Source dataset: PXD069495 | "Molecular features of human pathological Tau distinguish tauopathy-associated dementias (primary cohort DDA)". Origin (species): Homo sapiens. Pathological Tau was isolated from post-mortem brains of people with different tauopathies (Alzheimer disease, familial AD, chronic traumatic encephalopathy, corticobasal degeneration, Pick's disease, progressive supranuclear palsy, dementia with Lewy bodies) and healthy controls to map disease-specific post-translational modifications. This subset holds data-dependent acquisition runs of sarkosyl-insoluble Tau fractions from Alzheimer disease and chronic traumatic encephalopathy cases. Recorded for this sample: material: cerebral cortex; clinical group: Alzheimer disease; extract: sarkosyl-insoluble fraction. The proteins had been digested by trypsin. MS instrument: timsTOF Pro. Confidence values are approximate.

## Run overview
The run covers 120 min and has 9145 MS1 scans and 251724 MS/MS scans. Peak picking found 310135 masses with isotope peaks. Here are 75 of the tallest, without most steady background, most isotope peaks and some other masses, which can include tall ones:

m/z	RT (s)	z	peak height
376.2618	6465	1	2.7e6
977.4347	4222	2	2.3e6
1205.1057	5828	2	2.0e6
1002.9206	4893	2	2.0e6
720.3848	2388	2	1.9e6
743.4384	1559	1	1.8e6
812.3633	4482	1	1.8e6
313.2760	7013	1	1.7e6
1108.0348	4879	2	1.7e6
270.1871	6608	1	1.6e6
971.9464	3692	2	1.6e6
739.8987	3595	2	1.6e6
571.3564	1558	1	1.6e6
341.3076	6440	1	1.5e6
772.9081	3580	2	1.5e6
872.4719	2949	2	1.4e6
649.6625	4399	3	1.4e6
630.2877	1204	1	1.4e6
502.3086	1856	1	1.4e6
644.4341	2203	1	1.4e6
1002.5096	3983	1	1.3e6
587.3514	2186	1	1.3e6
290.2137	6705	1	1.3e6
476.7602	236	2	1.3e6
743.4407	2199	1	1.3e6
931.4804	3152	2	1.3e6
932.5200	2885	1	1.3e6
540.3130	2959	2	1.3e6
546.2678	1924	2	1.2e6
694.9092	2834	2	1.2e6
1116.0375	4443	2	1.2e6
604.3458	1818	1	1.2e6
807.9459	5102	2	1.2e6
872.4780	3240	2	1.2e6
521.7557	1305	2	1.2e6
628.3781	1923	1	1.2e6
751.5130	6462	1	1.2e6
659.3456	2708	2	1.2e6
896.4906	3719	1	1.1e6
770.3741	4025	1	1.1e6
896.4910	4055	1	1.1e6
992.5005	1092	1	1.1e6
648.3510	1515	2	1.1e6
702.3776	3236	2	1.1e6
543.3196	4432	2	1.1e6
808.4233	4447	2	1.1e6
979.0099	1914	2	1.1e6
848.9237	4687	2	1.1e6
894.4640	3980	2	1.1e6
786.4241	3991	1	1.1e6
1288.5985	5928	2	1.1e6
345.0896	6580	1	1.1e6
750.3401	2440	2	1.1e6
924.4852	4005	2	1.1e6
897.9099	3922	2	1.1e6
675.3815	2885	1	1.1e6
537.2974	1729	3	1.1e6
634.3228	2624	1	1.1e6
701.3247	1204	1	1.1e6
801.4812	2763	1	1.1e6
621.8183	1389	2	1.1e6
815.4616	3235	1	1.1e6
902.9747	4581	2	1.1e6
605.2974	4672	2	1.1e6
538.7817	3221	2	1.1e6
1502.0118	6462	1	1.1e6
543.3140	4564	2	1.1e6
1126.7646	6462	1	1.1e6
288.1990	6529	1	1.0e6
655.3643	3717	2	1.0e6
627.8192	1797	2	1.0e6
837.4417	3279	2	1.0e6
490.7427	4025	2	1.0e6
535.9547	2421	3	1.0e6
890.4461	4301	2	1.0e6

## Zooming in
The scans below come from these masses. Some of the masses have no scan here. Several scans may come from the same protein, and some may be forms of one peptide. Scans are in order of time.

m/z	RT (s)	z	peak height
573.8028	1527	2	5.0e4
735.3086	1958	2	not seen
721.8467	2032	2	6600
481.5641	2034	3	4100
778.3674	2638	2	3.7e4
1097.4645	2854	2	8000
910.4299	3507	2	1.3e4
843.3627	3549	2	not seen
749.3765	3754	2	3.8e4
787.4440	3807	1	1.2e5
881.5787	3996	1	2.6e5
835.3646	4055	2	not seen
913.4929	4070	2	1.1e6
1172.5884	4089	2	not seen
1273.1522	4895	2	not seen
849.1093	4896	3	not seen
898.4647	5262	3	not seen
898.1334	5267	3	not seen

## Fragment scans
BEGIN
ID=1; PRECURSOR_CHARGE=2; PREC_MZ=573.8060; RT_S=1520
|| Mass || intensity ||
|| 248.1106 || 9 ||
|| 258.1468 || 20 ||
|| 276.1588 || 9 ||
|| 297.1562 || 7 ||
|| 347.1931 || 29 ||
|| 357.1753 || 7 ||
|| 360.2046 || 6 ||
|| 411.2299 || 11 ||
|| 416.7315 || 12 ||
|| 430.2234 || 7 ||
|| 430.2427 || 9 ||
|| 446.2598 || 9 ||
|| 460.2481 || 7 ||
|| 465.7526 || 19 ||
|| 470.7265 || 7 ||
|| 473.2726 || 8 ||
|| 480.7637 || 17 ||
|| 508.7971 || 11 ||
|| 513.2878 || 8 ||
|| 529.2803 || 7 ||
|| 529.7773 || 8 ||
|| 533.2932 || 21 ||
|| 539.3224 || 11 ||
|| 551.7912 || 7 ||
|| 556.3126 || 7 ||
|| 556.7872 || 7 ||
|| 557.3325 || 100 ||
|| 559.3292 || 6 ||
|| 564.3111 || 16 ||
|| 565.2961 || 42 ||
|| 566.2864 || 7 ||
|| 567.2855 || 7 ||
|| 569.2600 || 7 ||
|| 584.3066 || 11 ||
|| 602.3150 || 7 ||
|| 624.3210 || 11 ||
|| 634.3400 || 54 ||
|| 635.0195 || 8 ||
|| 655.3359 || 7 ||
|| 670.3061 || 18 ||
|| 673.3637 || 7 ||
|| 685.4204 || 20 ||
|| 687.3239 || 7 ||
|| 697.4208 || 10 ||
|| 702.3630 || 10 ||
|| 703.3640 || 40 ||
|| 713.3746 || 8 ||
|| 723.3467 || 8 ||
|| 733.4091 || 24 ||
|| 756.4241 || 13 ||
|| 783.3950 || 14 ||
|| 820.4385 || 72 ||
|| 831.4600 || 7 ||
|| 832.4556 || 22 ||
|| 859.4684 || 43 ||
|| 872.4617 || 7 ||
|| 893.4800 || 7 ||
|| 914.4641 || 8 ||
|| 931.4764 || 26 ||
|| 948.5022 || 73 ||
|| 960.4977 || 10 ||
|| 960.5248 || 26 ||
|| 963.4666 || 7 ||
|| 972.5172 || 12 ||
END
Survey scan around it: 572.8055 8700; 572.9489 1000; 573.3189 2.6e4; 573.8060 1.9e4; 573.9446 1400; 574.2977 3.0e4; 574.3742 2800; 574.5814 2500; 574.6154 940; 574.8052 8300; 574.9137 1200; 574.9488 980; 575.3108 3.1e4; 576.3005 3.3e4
Explained peaks:
276.1588  y2 +EK
347.1931  y3 +A
557.3325  y5 +PI
685.4204  y6 +K
859.4684  y7 +C(pam)
430.2427  y7^2+
960.5248  y8 +T
480.7637  y8^2+
687.3239  b5
258.1468  y2-H2O
539.3224  y5-H2O
670.3061  b5-NH3
783.3950  b6-NH3
565.2961  p-NH3^2+
513.2878  int C(pam)KPI
Sequence: WTC(pam)KPIAEK (99%)
Source protein: Fibronectin (FN1, P02751)

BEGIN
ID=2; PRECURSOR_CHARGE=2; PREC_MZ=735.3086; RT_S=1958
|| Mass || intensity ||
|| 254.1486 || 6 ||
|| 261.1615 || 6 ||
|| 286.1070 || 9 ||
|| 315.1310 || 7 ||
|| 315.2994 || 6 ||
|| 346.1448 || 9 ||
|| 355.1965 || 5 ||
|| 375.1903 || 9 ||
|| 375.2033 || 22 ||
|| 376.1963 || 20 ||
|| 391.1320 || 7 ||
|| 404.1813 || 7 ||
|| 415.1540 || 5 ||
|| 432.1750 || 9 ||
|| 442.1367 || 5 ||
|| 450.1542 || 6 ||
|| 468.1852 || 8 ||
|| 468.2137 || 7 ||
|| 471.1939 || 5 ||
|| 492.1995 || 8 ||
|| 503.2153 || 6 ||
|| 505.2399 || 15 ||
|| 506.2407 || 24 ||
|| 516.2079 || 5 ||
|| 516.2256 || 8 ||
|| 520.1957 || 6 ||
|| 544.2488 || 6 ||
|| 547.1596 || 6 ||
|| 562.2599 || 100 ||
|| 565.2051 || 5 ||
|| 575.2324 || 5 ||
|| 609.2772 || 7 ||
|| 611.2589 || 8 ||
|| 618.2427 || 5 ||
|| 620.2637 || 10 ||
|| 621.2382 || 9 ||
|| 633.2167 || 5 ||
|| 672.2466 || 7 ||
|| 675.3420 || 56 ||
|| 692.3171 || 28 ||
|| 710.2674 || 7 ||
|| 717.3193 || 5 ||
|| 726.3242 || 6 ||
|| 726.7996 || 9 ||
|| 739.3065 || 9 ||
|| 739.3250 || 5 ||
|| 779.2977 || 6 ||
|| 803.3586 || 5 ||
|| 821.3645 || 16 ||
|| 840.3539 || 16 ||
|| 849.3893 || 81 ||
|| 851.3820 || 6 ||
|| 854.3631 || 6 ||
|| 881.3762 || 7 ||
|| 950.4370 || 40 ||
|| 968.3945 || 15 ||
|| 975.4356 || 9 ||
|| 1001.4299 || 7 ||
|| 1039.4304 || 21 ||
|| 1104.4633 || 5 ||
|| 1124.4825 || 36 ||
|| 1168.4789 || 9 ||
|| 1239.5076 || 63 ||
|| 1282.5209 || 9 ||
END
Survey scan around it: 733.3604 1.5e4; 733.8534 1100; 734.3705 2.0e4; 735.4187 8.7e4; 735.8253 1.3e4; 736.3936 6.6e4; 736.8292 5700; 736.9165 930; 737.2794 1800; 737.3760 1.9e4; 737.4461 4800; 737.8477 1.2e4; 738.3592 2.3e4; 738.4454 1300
Explained peaks:
376.1963  y4
505.2399  y5 +E
562.2599  y6 +G
675.3420  y7 +L
849.3893  y8 +C(pam)
950.4370  y9 +T
1124.4825  y10 +C(pam)
1239.5076  y11 +D
620.2637  y11^2+
346.1448  b3 +MVD
520.1957  b4 +C(pam)
621.2382  b5 +T
544.2488  y6-H2O
611.2589  y11-H2O^2+
492.1995  a4
726.7996  p-NH3^2+
391.1320  int DC(pam)T
Sequence: MVDC(pam)TC(pam)LGEGSGR (99%)
Source protein: Fibronectin (FN1, P02751)

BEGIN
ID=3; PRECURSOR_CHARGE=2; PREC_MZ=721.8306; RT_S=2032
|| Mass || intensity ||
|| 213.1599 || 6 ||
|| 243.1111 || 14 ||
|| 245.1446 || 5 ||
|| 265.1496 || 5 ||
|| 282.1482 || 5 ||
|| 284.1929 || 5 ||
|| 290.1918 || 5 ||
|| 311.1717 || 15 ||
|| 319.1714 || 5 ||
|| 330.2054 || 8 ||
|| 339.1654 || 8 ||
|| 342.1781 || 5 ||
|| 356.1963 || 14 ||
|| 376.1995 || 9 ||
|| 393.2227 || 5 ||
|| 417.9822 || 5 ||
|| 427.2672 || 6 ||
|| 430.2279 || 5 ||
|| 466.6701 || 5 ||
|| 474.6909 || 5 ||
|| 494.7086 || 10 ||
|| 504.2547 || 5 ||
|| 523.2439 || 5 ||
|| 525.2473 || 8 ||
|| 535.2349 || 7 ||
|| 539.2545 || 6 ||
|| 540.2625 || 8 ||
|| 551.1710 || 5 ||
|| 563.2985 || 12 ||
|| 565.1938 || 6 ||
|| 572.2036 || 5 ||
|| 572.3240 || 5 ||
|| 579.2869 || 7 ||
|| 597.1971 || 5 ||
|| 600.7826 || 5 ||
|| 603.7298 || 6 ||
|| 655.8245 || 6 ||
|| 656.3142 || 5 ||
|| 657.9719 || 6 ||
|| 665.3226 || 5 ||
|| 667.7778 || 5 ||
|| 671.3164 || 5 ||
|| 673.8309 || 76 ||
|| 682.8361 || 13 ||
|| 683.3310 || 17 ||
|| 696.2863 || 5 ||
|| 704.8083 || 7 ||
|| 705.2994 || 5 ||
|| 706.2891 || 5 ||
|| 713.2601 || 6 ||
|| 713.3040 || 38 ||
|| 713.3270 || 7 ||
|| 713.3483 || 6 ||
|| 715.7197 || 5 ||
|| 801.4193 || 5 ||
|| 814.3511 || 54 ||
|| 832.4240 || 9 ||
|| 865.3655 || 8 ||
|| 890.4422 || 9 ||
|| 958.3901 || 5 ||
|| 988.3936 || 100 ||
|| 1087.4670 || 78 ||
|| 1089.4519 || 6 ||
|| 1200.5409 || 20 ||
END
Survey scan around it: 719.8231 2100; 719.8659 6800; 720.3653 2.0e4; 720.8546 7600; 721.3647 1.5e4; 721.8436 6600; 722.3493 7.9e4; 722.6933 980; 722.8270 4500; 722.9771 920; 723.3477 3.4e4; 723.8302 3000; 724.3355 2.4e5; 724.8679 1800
Explained peaks:
319.1714  y3 +GSR
376.1995  y4 +G
539.2545  y5 +Y
713.3040  y6 +C(pam)
814.3511  y7 +T
988.3936  y8 +C(pam)
494.7086  y8^2+
1087.4670  y9 +V
1200.5409  y10 +L
600.7826  y10^2+
243.1111  b3 +GNA
356.1963  b4 +L
696.2863  y6-NH3
535.2349  y9-H2O^2+
339.1654  b4-NH3
713.3270  p-NH3^2+
213.1599  int LV
Sequence: GNALVC(pam)TC(pam)YGGSR (99%)
Source protein: Fibronectin (FN1, P02751)

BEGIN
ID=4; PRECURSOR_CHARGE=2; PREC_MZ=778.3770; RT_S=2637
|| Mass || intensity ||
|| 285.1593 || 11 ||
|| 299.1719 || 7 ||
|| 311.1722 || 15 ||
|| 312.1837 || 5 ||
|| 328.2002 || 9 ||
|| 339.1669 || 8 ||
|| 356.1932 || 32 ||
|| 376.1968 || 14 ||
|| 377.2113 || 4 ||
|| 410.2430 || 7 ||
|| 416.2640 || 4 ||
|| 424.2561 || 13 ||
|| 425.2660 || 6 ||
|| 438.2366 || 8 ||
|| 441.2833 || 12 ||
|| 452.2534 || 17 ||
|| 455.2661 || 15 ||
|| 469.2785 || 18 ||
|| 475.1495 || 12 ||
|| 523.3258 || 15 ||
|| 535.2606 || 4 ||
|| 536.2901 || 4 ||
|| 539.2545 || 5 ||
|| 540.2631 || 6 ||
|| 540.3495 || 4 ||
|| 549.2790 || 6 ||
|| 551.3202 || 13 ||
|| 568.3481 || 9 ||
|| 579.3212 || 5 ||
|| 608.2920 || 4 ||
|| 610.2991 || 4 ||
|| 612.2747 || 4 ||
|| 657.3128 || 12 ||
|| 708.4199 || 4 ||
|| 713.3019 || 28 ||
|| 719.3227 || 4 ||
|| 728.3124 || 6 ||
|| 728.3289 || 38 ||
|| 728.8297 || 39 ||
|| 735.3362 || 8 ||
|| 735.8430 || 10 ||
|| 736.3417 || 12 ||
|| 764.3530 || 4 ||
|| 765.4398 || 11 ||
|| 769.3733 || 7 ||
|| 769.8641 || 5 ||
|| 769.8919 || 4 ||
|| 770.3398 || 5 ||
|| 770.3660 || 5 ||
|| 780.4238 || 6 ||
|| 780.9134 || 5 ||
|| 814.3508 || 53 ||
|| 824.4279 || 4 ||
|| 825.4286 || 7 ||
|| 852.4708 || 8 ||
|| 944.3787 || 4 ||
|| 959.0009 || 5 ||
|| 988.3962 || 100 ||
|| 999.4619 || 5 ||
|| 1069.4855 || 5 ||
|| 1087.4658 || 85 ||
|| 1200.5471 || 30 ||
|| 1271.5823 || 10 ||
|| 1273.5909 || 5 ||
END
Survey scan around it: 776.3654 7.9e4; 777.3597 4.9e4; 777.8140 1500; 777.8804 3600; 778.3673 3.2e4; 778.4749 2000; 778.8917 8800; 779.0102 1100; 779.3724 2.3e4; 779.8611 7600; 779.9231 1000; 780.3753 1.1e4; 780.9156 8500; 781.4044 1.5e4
Relative to scan 3, the neutral mass is about 113.09 Da heavier. The peaks in common include that scan's y4, y5, y6, y7, y8, y9 and y10. Moved by the same mass: scan 3's b4 to 469.2785 (b5 here).
Explained peaks:
376.1968  y4
539.2545  y5 +Y
713.3019  y6 +C(pam)
814.3508  y7 +T
988.3962  y8 +C(pam)
1087.4658  y9 +V
1200.5471  y10 +L
1271.5823  y11 +A
285.1593  b3 +LGN
356.1932  b4 +A
469.2785  b5 +L
568.3481  b6 +V
339.1669  b4-NH3
452.2534  b5-NH3
551.3202  b6-NH3
825.4286  b8-H2O
999.4619  b9-H2O
328.2002  a4
441.2833  a5
540.3495  a6
769.3733  p-H2O^2+
769.8641  p-NH3^2+
299.1719  int NAL
770.3660  p-NH3^2+ iso1
Sequence: LGNALVC(pam)TC(pam)YGGSR (99%)
Source protein: Fibronectin (FN1, P02751)

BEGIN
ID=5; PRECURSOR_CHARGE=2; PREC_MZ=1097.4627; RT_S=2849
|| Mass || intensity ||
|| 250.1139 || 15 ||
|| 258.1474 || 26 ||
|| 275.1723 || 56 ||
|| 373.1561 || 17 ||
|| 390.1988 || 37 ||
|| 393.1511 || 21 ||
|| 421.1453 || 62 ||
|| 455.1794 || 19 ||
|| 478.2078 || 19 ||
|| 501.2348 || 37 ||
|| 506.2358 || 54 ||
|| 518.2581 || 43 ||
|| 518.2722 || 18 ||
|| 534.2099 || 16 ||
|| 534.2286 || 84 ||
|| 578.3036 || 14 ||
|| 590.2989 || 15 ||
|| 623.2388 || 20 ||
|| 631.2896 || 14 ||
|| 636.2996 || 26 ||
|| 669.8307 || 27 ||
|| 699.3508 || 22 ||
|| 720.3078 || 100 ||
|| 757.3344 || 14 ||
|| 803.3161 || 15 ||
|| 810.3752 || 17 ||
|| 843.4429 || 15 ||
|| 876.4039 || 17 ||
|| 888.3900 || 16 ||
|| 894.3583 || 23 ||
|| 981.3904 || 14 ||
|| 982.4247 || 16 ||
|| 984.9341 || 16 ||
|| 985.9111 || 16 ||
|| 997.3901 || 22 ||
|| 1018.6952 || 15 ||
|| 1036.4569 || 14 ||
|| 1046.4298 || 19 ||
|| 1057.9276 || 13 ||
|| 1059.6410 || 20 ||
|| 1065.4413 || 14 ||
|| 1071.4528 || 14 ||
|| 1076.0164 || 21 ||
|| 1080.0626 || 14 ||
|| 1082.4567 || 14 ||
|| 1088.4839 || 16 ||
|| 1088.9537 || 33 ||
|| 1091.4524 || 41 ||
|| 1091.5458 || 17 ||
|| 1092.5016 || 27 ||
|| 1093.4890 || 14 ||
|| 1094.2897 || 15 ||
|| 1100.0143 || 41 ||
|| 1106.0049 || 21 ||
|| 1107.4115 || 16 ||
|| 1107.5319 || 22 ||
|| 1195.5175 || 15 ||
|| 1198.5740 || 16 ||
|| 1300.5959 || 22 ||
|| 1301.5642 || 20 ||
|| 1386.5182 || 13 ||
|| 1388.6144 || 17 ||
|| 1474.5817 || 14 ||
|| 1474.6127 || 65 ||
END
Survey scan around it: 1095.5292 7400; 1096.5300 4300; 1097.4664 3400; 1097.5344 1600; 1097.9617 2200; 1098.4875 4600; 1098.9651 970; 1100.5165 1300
Explained peaks:
275.1723  y2 +QK
390.1988  y3 +D
518.2581  y4 +Q
1474.6127  y12
421.1453  b4
534.2286  b5 +L
720.3078  b6 +W
894.3583  b7 +C(pam)
981.3904  b8 +S
258.1474  y2-NH3
501.2348  y4-NH3
1195.5175  y10-H2O
393.1511  a4
506.2358  a5
1088.9537  p-NH3^2+
Sequence: (pyro)-QDGHLWC(pam)STTSNYEQDQK (99%)
Source protein: Fibronectin (FN1, P02751)

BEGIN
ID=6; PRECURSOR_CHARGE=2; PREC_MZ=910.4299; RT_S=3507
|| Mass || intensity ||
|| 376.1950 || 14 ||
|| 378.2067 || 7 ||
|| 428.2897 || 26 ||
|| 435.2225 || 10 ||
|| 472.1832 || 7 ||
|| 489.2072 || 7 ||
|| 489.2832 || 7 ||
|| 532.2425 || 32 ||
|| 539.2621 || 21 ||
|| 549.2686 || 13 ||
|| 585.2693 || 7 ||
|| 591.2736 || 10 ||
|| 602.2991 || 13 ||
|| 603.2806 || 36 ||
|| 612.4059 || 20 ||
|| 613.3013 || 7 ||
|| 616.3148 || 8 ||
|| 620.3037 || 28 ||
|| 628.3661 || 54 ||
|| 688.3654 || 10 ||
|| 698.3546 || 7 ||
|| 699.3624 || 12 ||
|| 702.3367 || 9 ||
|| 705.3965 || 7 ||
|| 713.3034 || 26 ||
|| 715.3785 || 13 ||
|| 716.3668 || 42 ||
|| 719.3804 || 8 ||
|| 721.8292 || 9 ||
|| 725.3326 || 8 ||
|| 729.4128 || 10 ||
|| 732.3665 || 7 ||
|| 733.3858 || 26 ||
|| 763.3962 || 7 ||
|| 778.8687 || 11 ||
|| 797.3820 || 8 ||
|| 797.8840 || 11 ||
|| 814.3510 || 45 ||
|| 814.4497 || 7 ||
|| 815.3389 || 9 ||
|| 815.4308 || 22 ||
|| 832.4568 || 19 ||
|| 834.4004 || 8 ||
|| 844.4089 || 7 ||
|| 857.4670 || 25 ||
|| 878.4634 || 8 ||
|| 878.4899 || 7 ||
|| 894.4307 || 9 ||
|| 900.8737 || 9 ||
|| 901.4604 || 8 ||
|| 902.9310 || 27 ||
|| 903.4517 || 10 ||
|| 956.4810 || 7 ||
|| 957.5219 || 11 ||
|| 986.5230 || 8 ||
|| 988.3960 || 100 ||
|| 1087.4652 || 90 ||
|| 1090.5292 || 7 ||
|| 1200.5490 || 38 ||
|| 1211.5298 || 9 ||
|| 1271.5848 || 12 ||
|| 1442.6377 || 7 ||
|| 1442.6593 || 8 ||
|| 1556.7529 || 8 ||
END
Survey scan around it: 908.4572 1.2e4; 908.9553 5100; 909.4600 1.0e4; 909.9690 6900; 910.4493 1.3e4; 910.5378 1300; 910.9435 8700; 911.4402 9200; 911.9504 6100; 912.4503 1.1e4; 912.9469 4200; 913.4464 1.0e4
Compared with scan 4, the neutral mass is about 264.11 Da heavier. Recurring here: scan 4's y4, y5, y6, y7, y8, y9, y10 and y11. Shifted by that mass: that scan's b3 to 549.2686 (b5 here), b4 to 620.3037 (b6 here), b5 to 733.3858 (b7 here), b6 to 832.4568 (b8 here).
Explained peaks:
376.1950  y4
539.2621  y5 +Y
713.3034  y6 +C(pam)
814.3510  y7 +T
988.3960  y8 +C(pam)
1087.4652  y9 +V
1200.5490  y10 +L
1271.5848  y11 +A
1442.6593  y13 +GN
721.8292  y13^2+
378.2067  b3 +TYL
435.2225  b4 +G
549.2686  b5 +N
620.3037  b6 +A
733.3858  b7 +L
832.4568  b8 +V
532.2425  b5-NH3
602.2991  b6-H2O
603.2806  b6-NH3
715.3785  b7-H2O
716.3668  b7-NH3
814.4497  b8-H2O
815.4308  b8-NH3
1090.5292  b10-NH3
705.3965  a7
Sequence: TYLGNALVC(pam)TC(pam)YGGSR (99%)
Source protein: Fibronectin (FN1, P02751)

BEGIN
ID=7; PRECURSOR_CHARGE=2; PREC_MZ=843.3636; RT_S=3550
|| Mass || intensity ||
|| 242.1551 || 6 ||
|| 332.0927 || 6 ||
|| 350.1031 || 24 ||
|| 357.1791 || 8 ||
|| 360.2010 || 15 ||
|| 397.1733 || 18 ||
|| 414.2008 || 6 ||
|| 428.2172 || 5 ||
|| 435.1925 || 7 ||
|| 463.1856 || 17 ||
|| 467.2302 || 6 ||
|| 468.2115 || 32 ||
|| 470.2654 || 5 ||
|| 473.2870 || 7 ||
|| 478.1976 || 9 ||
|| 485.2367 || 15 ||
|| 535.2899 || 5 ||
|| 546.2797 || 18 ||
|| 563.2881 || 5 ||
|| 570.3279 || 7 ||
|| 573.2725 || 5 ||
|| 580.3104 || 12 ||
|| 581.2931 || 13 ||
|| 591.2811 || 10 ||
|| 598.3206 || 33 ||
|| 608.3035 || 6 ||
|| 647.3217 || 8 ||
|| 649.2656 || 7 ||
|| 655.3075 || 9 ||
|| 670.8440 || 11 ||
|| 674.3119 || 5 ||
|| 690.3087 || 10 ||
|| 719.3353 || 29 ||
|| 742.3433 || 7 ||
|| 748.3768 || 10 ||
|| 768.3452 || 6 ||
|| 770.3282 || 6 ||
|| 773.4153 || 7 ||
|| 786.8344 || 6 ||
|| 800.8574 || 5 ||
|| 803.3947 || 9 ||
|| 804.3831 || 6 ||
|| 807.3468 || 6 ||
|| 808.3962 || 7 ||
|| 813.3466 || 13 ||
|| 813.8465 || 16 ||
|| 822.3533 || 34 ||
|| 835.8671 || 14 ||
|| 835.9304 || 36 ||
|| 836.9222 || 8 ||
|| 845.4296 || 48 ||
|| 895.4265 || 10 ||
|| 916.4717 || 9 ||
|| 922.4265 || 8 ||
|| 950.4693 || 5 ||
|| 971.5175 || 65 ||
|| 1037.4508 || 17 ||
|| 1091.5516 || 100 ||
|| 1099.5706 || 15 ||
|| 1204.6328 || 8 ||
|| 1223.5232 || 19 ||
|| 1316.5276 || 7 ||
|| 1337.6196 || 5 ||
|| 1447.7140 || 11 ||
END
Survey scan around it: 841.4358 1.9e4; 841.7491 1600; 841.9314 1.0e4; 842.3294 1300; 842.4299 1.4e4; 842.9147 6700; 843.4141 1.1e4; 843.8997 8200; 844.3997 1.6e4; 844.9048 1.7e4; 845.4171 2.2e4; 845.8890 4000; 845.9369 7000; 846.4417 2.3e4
Explained peaks:
360.2010  y4
473.2870  y5 +I
647.3217  y6 +C(pam)
748.3768  y7 +T
922.4265  y8 +C(pam)
1037.4508  y9 +D
1223.5232  y10 +W
350.1031  b3 +DSM(ox)
463.1856  b4 +I
649.2656  b5 +W
332.0927  b3-H2O
435.1925  a4
Sequence: DSM(ox)IWDC(pam)TC(pam)IGAGR (99%)
Source protein: Fibronectin (FN1, P02751)

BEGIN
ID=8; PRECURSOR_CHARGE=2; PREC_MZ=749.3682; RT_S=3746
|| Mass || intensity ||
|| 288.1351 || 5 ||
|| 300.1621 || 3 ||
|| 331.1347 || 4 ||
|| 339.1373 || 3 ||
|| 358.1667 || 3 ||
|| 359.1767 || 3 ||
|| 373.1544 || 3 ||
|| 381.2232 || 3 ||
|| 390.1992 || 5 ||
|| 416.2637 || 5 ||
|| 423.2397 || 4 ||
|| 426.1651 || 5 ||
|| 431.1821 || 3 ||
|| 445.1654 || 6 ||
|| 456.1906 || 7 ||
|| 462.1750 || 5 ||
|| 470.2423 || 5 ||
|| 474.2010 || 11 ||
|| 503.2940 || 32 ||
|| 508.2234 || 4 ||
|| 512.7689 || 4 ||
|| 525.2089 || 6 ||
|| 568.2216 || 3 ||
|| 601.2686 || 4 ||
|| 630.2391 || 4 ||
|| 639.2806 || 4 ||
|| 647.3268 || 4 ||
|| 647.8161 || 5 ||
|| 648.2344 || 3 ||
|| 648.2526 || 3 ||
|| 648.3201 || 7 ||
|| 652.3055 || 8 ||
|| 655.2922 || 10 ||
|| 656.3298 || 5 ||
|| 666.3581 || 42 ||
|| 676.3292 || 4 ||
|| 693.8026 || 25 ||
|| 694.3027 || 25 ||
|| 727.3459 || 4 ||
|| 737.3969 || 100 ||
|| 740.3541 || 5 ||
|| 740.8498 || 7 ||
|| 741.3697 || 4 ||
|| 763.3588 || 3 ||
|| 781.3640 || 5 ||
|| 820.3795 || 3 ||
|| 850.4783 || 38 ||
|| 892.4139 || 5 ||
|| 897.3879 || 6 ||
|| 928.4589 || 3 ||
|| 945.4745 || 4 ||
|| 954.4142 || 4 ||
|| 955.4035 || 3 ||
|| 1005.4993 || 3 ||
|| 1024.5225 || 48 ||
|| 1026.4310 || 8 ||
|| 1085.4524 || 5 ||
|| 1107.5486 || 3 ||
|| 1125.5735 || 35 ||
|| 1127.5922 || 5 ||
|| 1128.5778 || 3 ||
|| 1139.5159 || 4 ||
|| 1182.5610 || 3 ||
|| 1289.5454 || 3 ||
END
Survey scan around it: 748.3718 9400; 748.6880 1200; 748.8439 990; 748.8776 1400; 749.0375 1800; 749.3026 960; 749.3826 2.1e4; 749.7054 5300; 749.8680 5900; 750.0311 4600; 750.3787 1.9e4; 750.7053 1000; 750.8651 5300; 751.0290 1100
Explained peaks:
416.2637  y3 +QLR
503.2940  y4 +S
666.3581  y5 +Y
737.3969  y6 +A
850.4783  y7 +I
1024.5225  y8 +C(pam)
512.7689  y8^2+
1125.5735  y9 +T
656.3298  y10^2+ +W
373.1544  b3 +GEW
474.2010  b4 +T
648.2526  b5 +C(pam)
1107.5486  y9-H2O
647.3268  y10-H2O^2+
647.8161  y10-NH3^2+
456.1906  b4-H2O
630.2391  b5-H2O
740.3541  p-H2O^2+
740.8498  p-NH3^2+
288.1351  int WT
359.1767  int C(pam)IA
648.3201  y10-NH3^2+ iso1
Sequence: GEWTC(pam)IAYSQLR (99%)
Source protein: Fibronectin (FN1, P02751)

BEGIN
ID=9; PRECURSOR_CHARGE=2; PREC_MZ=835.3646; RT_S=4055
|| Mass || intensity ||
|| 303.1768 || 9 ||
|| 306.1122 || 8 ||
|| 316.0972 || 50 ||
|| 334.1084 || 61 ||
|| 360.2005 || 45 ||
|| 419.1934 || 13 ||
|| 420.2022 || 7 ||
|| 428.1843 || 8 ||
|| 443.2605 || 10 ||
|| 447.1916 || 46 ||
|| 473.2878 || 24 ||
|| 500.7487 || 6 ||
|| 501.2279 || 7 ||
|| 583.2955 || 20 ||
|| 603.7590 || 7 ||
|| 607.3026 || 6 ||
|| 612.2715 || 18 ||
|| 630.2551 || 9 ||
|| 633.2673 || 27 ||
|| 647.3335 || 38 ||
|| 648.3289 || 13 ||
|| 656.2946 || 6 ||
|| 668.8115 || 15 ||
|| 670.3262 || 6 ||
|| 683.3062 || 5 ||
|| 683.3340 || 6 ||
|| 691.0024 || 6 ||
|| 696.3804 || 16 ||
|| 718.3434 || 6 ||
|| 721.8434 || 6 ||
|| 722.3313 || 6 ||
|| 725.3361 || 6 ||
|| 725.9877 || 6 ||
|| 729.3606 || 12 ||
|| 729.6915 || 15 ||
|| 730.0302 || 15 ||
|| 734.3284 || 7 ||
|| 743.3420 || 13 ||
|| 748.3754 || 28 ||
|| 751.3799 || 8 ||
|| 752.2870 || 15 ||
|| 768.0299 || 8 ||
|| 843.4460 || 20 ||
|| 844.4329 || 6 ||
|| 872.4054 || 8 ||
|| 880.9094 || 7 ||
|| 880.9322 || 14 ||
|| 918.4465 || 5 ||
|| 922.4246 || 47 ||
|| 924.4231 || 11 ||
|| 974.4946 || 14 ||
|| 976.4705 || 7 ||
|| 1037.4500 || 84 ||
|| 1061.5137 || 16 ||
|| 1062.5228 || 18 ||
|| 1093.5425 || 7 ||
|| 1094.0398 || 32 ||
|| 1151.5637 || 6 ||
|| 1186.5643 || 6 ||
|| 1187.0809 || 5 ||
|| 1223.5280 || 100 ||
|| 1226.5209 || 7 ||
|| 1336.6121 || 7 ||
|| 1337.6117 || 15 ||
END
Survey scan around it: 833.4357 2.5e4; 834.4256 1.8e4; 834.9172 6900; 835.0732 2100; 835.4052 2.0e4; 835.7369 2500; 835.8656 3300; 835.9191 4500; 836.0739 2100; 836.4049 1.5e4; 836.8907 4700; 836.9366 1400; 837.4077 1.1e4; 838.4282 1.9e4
Compared with scan 7, this peptide measures about 16.00 Da lighter. The peaks in common include scan 7's y4, y5, y6, y7, y8, y9 and y10. Moved by the same mass: that scan's b3 to 334.1084, b4 to 447.1916, b5 to 633.2673.
Explained peaks:
303.1768  y3 +AGR
360.2005  y4 +G
473.2878  y5 +I
647.3335  y6 +C(pam)
748.3754  y7 +T
922.4246  y8 +C(pam)
1037.4500  y9 +D
1223.5280  y10 +W
612.2715  y10^2+
1336.6121  y11 +I
668.8115  y11^2+
734.3284  y12^2+ +M
334.1084  b3 +DSM
447.1916  b4 +I
633.2673  b5 +W
603.7590  y10-NH3^2+
725.3361  y12-H2O^2+
316.0972  b3-H2O
306.1122  a3
419.1934  a4
Sequence: DSMIWDC(pam)TC(pam)IGAGR (99%)
Source protein: Fibronectin (FN1, P02751)
Apparently also in the isolation window: MADPQSIQESQNLSMFLANHNK, 3+, precursor 835.07. Ions: y5 583.2955, b6 630.2551, y6 696.3804, b7 743.3420, y7 843.4460, y8 974.4946

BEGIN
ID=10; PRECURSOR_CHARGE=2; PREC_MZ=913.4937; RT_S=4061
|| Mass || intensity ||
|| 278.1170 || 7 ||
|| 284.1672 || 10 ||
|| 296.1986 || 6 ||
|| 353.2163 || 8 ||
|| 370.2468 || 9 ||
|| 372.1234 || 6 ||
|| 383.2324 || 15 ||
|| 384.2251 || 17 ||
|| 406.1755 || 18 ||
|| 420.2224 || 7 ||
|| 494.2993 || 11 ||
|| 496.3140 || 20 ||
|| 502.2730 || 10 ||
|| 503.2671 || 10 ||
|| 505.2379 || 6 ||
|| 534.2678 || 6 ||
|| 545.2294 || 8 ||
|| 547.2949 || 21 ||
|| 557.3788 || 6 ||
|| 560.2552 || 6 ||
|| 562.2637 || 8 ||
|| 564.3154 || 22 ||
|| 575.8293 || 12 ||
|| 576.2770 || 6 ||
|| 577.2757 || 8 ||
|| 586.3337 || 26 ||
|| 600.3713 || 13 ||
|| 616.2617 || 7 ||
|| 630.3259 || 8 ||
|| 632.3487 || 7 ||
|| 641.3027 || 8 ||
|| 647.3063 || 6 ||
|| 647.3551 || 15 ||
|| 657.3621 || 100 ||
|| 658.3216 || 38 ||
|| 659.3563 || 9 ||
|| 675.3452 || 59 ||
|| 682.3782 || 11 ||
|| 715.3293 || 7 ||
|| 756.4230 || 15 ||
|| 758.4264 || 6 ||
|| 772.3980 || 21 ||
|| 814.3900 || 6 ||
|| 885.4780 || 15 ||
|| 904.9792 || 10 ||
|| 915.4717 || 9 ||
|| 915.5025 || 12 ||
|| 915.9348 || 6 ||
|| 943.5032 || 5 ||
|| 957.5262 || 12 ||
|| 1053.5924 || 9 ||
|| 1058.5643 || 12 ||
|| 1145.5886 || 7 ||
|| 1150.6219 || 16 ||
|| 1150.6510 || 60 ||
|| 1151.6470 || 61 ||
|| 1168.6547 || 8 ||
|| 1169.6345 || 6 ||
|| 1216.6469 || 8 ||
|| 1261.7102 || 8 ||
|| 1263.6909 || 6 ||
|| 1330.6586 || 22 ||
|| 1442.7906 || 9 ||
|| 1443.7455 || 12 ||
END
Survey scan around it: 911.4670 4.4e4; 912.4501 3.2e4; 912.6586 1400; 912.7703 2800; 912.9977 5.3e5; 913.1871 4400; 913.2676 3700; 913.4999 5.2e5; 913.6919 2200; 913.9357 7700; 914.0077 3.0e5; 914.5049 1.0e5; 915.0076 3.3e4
Explained peaks:
586.3337  y5
657.3621  y6 +A
772.3980  y7 +D
885.4780  y8 +I
1330.6586  y13
1443.7455  y14 +I
383.2324  b4
496.3140  b5 +I
682.3782  b7 +DA
904.9792  p-NH3^2+
296.1986  int PVV
Sequence: SPVVIDASTAIDAPSNLR (90%)
Source protein: Fibronectin (FN1, P02751)

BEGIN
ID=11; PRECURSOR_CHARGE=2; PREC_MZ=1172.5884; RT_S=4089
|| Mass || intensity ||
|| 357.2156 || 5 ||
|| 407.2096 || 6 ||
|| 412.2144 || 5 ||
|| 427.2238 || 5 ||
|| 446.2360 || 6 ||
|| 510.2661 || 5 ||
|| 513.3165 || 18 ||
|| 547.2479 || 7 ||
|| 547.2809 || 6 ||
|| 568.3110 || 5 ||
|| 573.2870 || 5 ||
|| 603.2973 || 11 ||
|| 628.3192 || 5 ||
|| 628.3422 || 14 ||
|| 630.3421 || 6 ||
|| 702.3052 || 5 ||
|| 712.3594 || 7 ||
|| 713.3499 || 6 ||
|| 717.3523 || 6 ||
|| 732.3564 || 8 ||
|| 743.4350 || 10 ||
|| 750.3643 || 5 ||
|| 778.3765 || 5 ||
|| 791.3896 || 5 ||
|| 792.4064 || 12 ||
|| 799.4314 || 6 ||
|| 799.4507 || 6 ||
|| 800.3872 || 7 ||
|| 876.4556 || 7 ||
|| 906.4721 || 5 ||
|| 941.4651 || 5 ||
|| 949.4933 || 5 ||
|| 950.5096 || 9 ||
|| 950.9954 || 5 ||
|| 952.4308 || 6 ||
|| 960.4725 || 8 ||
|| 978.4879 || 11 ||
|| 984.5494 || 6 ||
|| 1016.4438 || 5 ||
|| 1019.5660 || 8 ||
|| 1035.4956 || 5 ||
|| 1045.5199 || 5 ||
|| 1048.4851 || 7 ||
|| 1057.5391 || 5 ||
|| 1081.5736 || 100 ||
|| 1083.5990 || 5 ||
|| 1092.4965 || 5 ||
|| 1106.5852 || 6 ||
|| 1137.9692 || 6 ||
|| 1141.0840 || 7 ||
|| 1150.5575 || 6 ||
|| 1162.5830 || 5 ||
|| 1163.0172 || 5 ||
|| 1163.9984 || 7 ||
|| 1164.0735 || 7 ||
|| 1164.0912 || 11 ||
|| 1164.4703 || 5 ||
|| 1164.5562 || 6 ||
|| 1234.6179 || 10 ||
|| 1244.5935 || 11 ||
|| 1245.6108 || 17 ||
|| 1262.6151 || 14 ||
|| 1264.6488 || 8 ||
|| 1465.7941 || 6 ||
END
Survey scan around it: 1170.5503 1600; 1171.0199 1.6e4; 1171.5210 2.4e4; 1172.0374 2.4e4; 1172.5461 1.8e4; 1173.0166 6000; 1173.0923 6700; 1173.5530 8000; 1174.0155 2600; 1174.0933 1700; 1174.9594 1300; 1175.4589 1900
Explained peaks:
513.3165  y4
799.4507  y7 +GQT
1081.5736  y10 +PAN
1465.7941  y14
1057.5391  y20^2+
603.2973  b6
750.3643  b7 +F
978.4879  b9 +Q(deam)V
1164.5562  b11 +DA
941.4651  y18-H2O^2+
427.2238  b4-H2O
732.3564  b7-H2O
960.4725  b9-H2O
1245.6108  b12-H2O
1164.0735  p-NH3^2+
Sequence: TETITGFQ(deam)VDAVPANGQTPIQR (80%); TETITGFQVDAVPANGQTPIQR selected as M+1 (10%)
The 1 Da shift has two readings: isotope or deamidation.
Source protein: Fibronectin (FN1, P02751)

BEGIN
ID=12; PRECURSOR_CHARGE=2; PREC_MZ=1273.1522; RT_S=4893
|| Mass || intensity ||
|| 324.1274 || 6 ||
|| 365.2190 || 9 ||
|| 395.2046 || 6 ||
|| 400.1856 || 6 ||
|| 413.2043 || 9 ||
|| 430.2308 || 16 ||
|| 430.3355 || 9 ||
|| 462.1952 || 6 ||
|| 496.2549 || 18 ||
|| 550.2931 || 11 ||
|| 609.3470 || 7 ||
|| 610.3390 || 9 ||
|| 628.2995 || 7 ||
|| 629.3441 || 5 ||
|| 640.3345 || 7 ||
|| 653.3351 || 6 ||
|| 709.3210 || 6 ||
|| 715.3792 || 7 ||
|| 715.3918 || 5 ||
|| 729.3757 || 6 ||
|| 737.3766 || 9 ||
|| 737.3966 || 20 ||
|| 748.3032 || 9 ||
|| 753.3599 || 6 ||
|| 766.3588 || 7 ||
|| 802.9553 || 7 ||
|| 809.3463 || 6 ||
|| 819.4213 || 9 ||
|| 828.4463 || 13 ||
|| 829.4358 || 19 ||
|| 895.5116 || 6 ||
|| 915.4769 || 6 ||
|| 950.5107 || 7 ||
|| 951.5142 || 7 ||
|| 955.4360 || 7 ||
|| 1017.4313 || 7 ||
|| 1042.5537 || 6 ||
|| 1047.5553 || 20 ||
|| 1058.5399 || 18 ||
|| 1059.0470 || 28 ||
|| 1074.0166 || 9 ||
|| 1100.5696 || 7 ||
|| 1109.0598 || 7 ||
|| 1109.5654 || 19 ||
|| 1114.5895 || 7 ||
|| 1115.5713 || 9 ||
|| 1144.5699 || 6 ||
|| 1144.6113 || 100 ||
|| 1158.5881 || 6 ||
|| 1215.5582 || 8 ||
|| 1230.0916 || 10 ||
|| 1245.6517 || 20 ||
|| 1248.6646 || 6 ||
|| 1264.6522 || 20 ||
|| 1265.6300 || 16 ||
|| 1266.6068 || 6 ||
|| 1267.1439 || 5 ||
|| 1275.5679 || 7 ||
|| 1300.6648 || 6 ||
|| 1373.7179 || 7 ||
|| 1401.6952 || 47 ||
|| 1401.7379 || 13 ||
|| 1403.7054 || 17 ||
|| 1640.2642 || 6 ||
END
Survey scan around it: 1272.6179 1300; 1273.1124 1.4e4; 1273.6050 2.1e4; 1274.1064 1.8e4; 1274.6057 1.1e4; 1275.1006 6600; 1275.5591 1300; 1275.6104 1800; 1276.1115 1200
Explained peaks:
395.2046  y3 +GYR
496.2549  y4 +T
609.3470  y5 +L
737.3966  y6 +Q
950.5107  y8 +NV
1047.5553  y9 +P
1144.6113  y10 +P
1245.6517  y11 +T
1058.5399  y19^2+
1109.0598  y20^2+ +T
1158.5881  y21^2+ +V
430.2308  b4
828.4463  b8
915.4769  b9 +S
1114.5895  b11 +AQ
1300.6648  b12 +W
1401.6952  b13 +T
819.4213  y7-NH3
1100.5696  y20-NH3^2+
413.2043  b4-NH3
1264.6522  p-NH3^2+
951.5142  y8 iso1
1059.0470  y19^2+ iso1
Sequence: TQVTPTSLSAQWTPPNVQLTGYR (99%)
Source protein: Fibronectin (FN1, P02751)

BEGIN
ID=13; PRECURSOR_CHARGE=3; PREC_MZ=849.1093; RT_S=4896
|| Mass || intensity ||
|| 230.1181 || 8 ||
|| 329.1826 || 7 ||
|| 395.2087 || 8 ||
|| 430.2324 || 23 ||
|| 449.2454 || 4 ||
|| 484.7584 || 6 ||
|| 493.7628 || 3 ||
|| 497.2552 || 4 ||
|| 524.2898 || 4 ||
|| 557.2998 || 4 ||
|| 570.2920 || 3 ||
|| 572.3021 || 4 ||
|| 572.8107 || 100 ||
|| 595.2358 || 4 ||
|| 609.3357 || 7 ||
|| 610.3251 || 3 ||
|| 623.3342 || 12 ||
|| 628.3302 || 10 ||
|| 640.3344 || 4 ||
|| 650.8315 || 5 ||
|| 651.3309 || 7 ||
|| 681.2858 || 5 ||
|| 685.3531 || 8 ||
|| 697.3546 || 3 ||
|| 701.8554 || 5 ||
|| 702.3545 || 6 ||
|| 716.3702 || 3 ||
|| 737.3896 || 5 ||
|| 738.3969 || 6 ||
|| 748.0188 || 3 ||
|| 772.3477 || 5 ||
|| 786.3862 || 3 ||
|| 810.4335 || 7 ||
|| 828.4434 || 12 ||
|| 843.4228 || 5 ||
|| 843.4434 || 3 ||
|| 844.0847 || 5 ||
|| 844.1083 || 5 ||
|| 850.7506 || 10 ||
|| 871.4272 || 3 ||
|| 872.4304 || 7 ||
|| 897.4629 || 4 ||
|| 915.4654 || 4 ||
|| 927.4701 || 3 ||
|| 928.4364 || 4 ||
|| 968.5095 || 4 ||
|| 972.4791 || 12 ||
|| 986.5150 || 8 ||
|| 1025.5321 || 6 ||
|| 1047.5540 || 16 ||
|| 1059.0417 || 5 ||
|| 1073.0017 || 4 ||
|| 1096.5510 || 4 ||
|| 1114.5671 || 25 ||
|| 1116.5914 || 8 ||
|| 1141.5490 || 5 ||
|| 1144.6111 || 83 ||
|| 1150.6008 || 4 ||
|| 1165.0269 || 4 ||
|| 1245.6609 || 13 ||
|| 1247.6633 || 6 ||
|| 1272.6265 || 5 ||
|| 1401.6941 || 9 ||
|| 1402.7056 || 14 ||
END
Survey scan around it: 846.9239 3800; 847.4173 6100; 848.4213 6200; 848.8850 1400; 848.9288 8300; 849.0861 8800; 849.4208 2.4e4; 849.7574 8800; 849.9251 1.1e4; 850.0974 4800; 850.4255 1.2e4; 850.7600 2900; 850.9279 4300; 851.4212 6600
Same neutral mass as scan 12, in a different charge state and at about the same time. Shared peaks include that scan's b11, b13, y3, y5, y6, y9, y10 and y11.
Explained peaks:
395.2087  y3 +GYR
609.3357  y5 +LT
737.3896  y6 +Q
1047.5540  y9 +PNV
524.2898  y9^2+
1144.6111  y10 +P
572.8107  y10^2+
1245.6609  y11 +T
623.3342  y11^2+
716.3702  y12^2+ +W
230.1181  b2 +TQ
329.1826  b3 +V
430.2324  b4 +T
628.3302  b6 +PT
828.4434  b8 +SL
915.4654  b9 +S
986.5150  b10 +A
1114.5671  b11 +Q
1401.6941  b13 +WT
610.3251  b6-H2O
697.3546  b7-H2O
810.4335  b8-H2O
897.4629  b9-H2O
968.5095  b10-H2O
1096.5510  b11-H2O
843.4228  p-NH3^3+
1402.7056  b13 iso1
Sequence: TQVTPTSLSAQWTPPNVQLTGYR (99%)
Source protein: Fibronectin (FN1, P02751)

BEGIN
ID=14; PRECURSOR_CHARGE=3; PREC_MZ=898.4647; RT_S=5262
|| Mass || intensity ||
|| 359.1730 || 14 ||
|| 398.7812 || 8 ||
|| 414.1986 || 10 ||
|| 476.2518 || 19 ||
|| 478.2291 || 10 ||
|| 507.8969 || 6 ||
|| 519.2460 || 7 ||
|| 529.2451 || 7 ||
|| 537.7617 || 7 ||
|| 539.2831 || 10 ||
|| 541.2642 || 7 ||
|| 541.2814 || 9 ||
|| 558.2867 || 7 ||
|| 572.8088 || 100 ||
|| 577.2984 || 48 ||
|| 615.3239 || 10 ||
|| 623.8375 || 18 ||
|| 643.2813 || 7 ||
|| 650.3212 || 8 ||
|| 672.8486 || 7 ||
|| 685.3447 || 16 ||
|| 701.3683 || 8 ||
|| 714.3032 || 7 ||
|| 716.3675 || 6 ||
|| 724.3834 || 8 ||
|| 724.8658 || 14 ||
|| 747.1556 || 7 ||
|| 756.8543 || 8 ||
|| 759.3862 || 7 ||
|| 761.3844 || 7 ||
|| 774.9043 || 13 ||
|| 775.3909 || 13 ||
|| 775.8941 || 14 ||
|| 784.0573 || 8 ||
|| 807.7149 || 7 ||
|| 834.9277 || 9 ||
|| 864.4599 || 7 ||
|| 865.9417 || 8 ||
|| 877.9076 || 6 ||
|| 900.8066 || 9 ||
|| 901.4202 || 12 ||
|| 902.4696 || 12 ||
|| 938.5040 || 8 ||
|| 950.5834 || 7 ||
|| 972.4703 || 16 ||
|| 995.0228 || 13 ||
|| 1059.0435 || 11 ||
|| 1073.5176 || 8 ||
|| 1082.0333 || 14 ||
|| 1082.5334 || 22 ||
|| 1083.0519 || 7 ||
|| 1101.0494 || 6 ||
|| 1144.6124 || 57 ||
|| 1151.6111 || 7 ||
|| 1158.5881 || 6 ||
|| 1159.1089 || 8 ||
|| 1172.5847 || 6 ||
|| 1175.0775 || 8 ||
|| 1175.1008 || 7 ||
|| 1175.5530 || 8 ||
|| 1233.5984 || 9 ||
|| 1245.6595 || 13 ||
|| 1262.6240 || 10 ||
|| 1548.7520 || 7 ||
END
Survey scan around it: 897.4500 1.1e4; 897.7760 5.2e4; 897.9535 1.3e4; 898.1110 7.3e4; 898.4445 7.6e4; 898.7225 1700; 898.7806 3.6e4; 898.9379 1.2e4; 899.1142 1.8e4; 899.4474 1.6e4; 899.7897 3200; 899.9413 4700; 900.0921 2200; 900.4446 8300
Compared with scan 13, the neutral mass is about 148.07 Da heavier. The peaks in common include that scan's y10, y10^2+, y11 and y12^2+. Moved by the same mass: scan 13's b11 to 1262.6240 (b12 here).
Explained peaks:
1144.6124  y10
572.8088  y10^2+
1245.6595  y11 +T
716.3675  y12^2+ +W
1059.0435  y19^2+
1159.1089  y21^2+ +VT
476.2518  b4
577.2984  b5 +T
775.3909  b7 +PT
1262.6240  b12
1101.0494  y20-NH3^2+
359.1730  b3-H2O
Sequence: FTQVTPTSLSAQ(deam)WTPPNVQLTGYR (60%); FTQVTPTSLSAQWTPPNVQLTGYR selected as M+1 (25%)
The 1 Da shift has two readings: isotope or deamidation.
Source protein: Fibronectin (FN1, P02751)

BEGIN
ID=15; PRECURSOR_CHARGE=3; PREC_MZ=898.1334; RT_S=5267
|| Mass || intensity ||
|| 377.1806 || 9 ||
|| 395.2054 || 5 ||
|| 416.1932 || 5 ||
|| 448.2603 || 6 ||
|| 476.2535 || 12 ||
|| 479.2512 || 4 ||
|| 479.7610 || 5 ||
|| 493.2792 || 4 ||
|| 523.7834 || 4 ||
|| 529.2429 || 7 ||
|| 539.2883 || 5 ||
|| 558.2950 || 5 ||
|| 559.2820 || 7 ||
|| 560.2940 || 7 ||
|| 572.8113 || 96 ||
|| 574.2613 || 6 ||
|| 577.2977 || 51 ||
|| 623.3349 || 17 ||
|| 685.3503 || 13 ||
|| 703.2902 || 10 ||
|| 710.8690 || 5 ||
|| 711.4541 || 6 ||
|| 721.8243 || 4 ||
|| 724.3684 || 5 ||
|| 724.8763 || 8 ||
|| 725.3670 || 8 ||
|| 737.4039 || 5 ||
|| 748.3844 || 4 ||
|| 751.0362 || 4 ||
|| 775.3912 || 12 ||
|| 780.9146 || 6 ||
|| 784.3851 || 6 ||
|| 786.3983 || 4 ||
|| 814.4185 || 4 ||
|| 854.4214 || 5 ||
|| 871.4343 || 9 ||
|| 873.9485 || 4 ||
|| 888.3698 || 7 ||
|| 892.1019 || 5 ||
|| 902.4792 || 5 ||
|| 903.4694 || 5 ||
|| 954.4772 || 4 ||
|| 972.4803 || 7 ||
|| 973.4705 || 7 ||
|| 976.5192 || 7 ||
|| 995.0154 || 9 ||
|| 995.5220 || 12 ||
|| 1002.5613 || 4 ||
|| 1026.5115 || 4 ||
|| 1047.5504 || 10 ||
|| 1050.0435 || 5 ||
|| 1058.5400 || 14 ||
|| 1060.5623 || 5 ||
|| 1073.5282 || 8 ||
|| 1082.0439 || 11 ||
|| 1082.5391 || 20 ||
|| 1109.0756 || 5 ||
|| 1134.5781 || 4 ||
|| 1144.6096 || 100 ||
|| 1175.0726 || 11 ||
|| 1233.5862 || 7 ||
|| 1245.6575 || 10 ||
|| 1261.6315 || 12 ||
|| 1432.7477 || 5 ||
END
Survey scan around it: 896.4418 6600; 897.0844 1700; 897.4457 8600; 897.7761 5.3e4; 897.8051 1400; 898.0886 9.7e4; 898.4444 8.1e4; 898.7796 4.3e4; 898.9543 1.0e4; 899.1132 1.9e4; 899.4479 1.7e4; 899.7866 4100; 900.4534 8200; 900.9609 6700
Relative to scan 13, the neutral mass is about 147.07 Da heavier. Shared peaks include that scan's y3, y6, y9, y10, y10^2+, y11 and y11^2+. Shifted by that mass: scan 13's b2 to 377.1806 (b3 here), b3 to 476.2535 (b4 here), b4 to 577.2977 (b5 here), b6 to 775.3912 (b7 here), b11 to 1261.6315 (b12 here).
Explained peaks:
395.2054  y3 +GYR
737.4039  y6 +QLT
1047.5504  y9 +PNV
1144.6096  y10 +P
572.8113  y10^2+
1245.6575  y11 +T
623.3349  y11^2+
1058.5400  y19^2+
1109.0756  y20^2+ +T
377.1806  b3 +FTQ
476.2535  b4 +V
577.2977  b5 +T
775.3912  b7 +PT
1261.6315  b12
1050.0435  y19-NH3^2+
559.2820  b5-H2O
416.1932  int QWT
Sequence: FTQVTPTSLSAQWTPPNVQLTGYR (90%)
Source protein: Fibronectin (FN1, P02751)
Apparently also in the isolation window: GGLDWC(pam)NAGWLSDGSVQYPITKPR, 3+, precursor 897.78. Ions: b5 529.2429, b6 703.2902, y6 711.4541, b8 888.3698

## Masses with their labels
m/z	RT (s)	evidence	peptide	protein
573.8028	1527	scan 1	WTC(pam)KPIAEK	FN1
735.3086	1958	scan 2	MVDC(pam)TC(pam)LGEGSGR	FN1
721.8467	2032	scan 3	GNALVC(pam)TC(pam)YGGSR	FN1
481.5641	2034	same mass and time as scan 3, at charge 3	GNALVC(pam)TC(pam)YGGSR	FN1
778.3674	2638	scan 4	LGNALVC(pam)TC(pam)YGGSR	FN1
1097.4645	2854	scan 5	(pyro)-QDGHLWC(pam)STTSNYEQDQK	FN1
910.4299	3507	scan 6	TYLGNALVC(pam)TC(pam)YGGSR	FN1
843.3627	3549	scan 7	DSM(ox)IWDC(pam)TC(pam)IGAGR	FN1
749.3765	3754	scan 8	GEWTC(pam)IAYSQLR	FN1
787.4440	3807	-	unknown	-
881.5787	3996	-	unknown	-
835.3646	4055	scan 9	DSMIWDC(pam)TC(pam)IGAGR	FN1
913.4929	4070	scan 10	SPVVIDASTAIDAPSNLR	FN1
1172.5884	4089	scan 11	TETITGFQ(deam)VDAVPANGQTPIQR (uncertain)	FN1
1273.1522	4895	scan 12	TQVTPTSLSAQWTPPNVQLTGYR	FN1
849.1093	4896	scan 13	TQVTPTSLSAQWTPPNVQLTGYR	FN1
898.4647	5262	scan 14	FTQVTPTSLSAQ(deam)WTPPNVQLTGYR (uncertain)	FN1
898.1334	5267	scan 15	FTQVTPTSLSAQWTPPNVQLTGYR	FN1

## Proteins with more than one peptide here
- Scans 1, 2, 3, 4, 5, 6, 7, 8, 9, 10, 11, 12, 13, 14 and 15: 12 peptides of Fibronectin (FN1, P02751). These scans cover residues 68-83, 117-130, 177-185, 210-222, 380-397, 504-515, 1821-1844, 1929-1950 and 1984-2001 of its 2477 residues.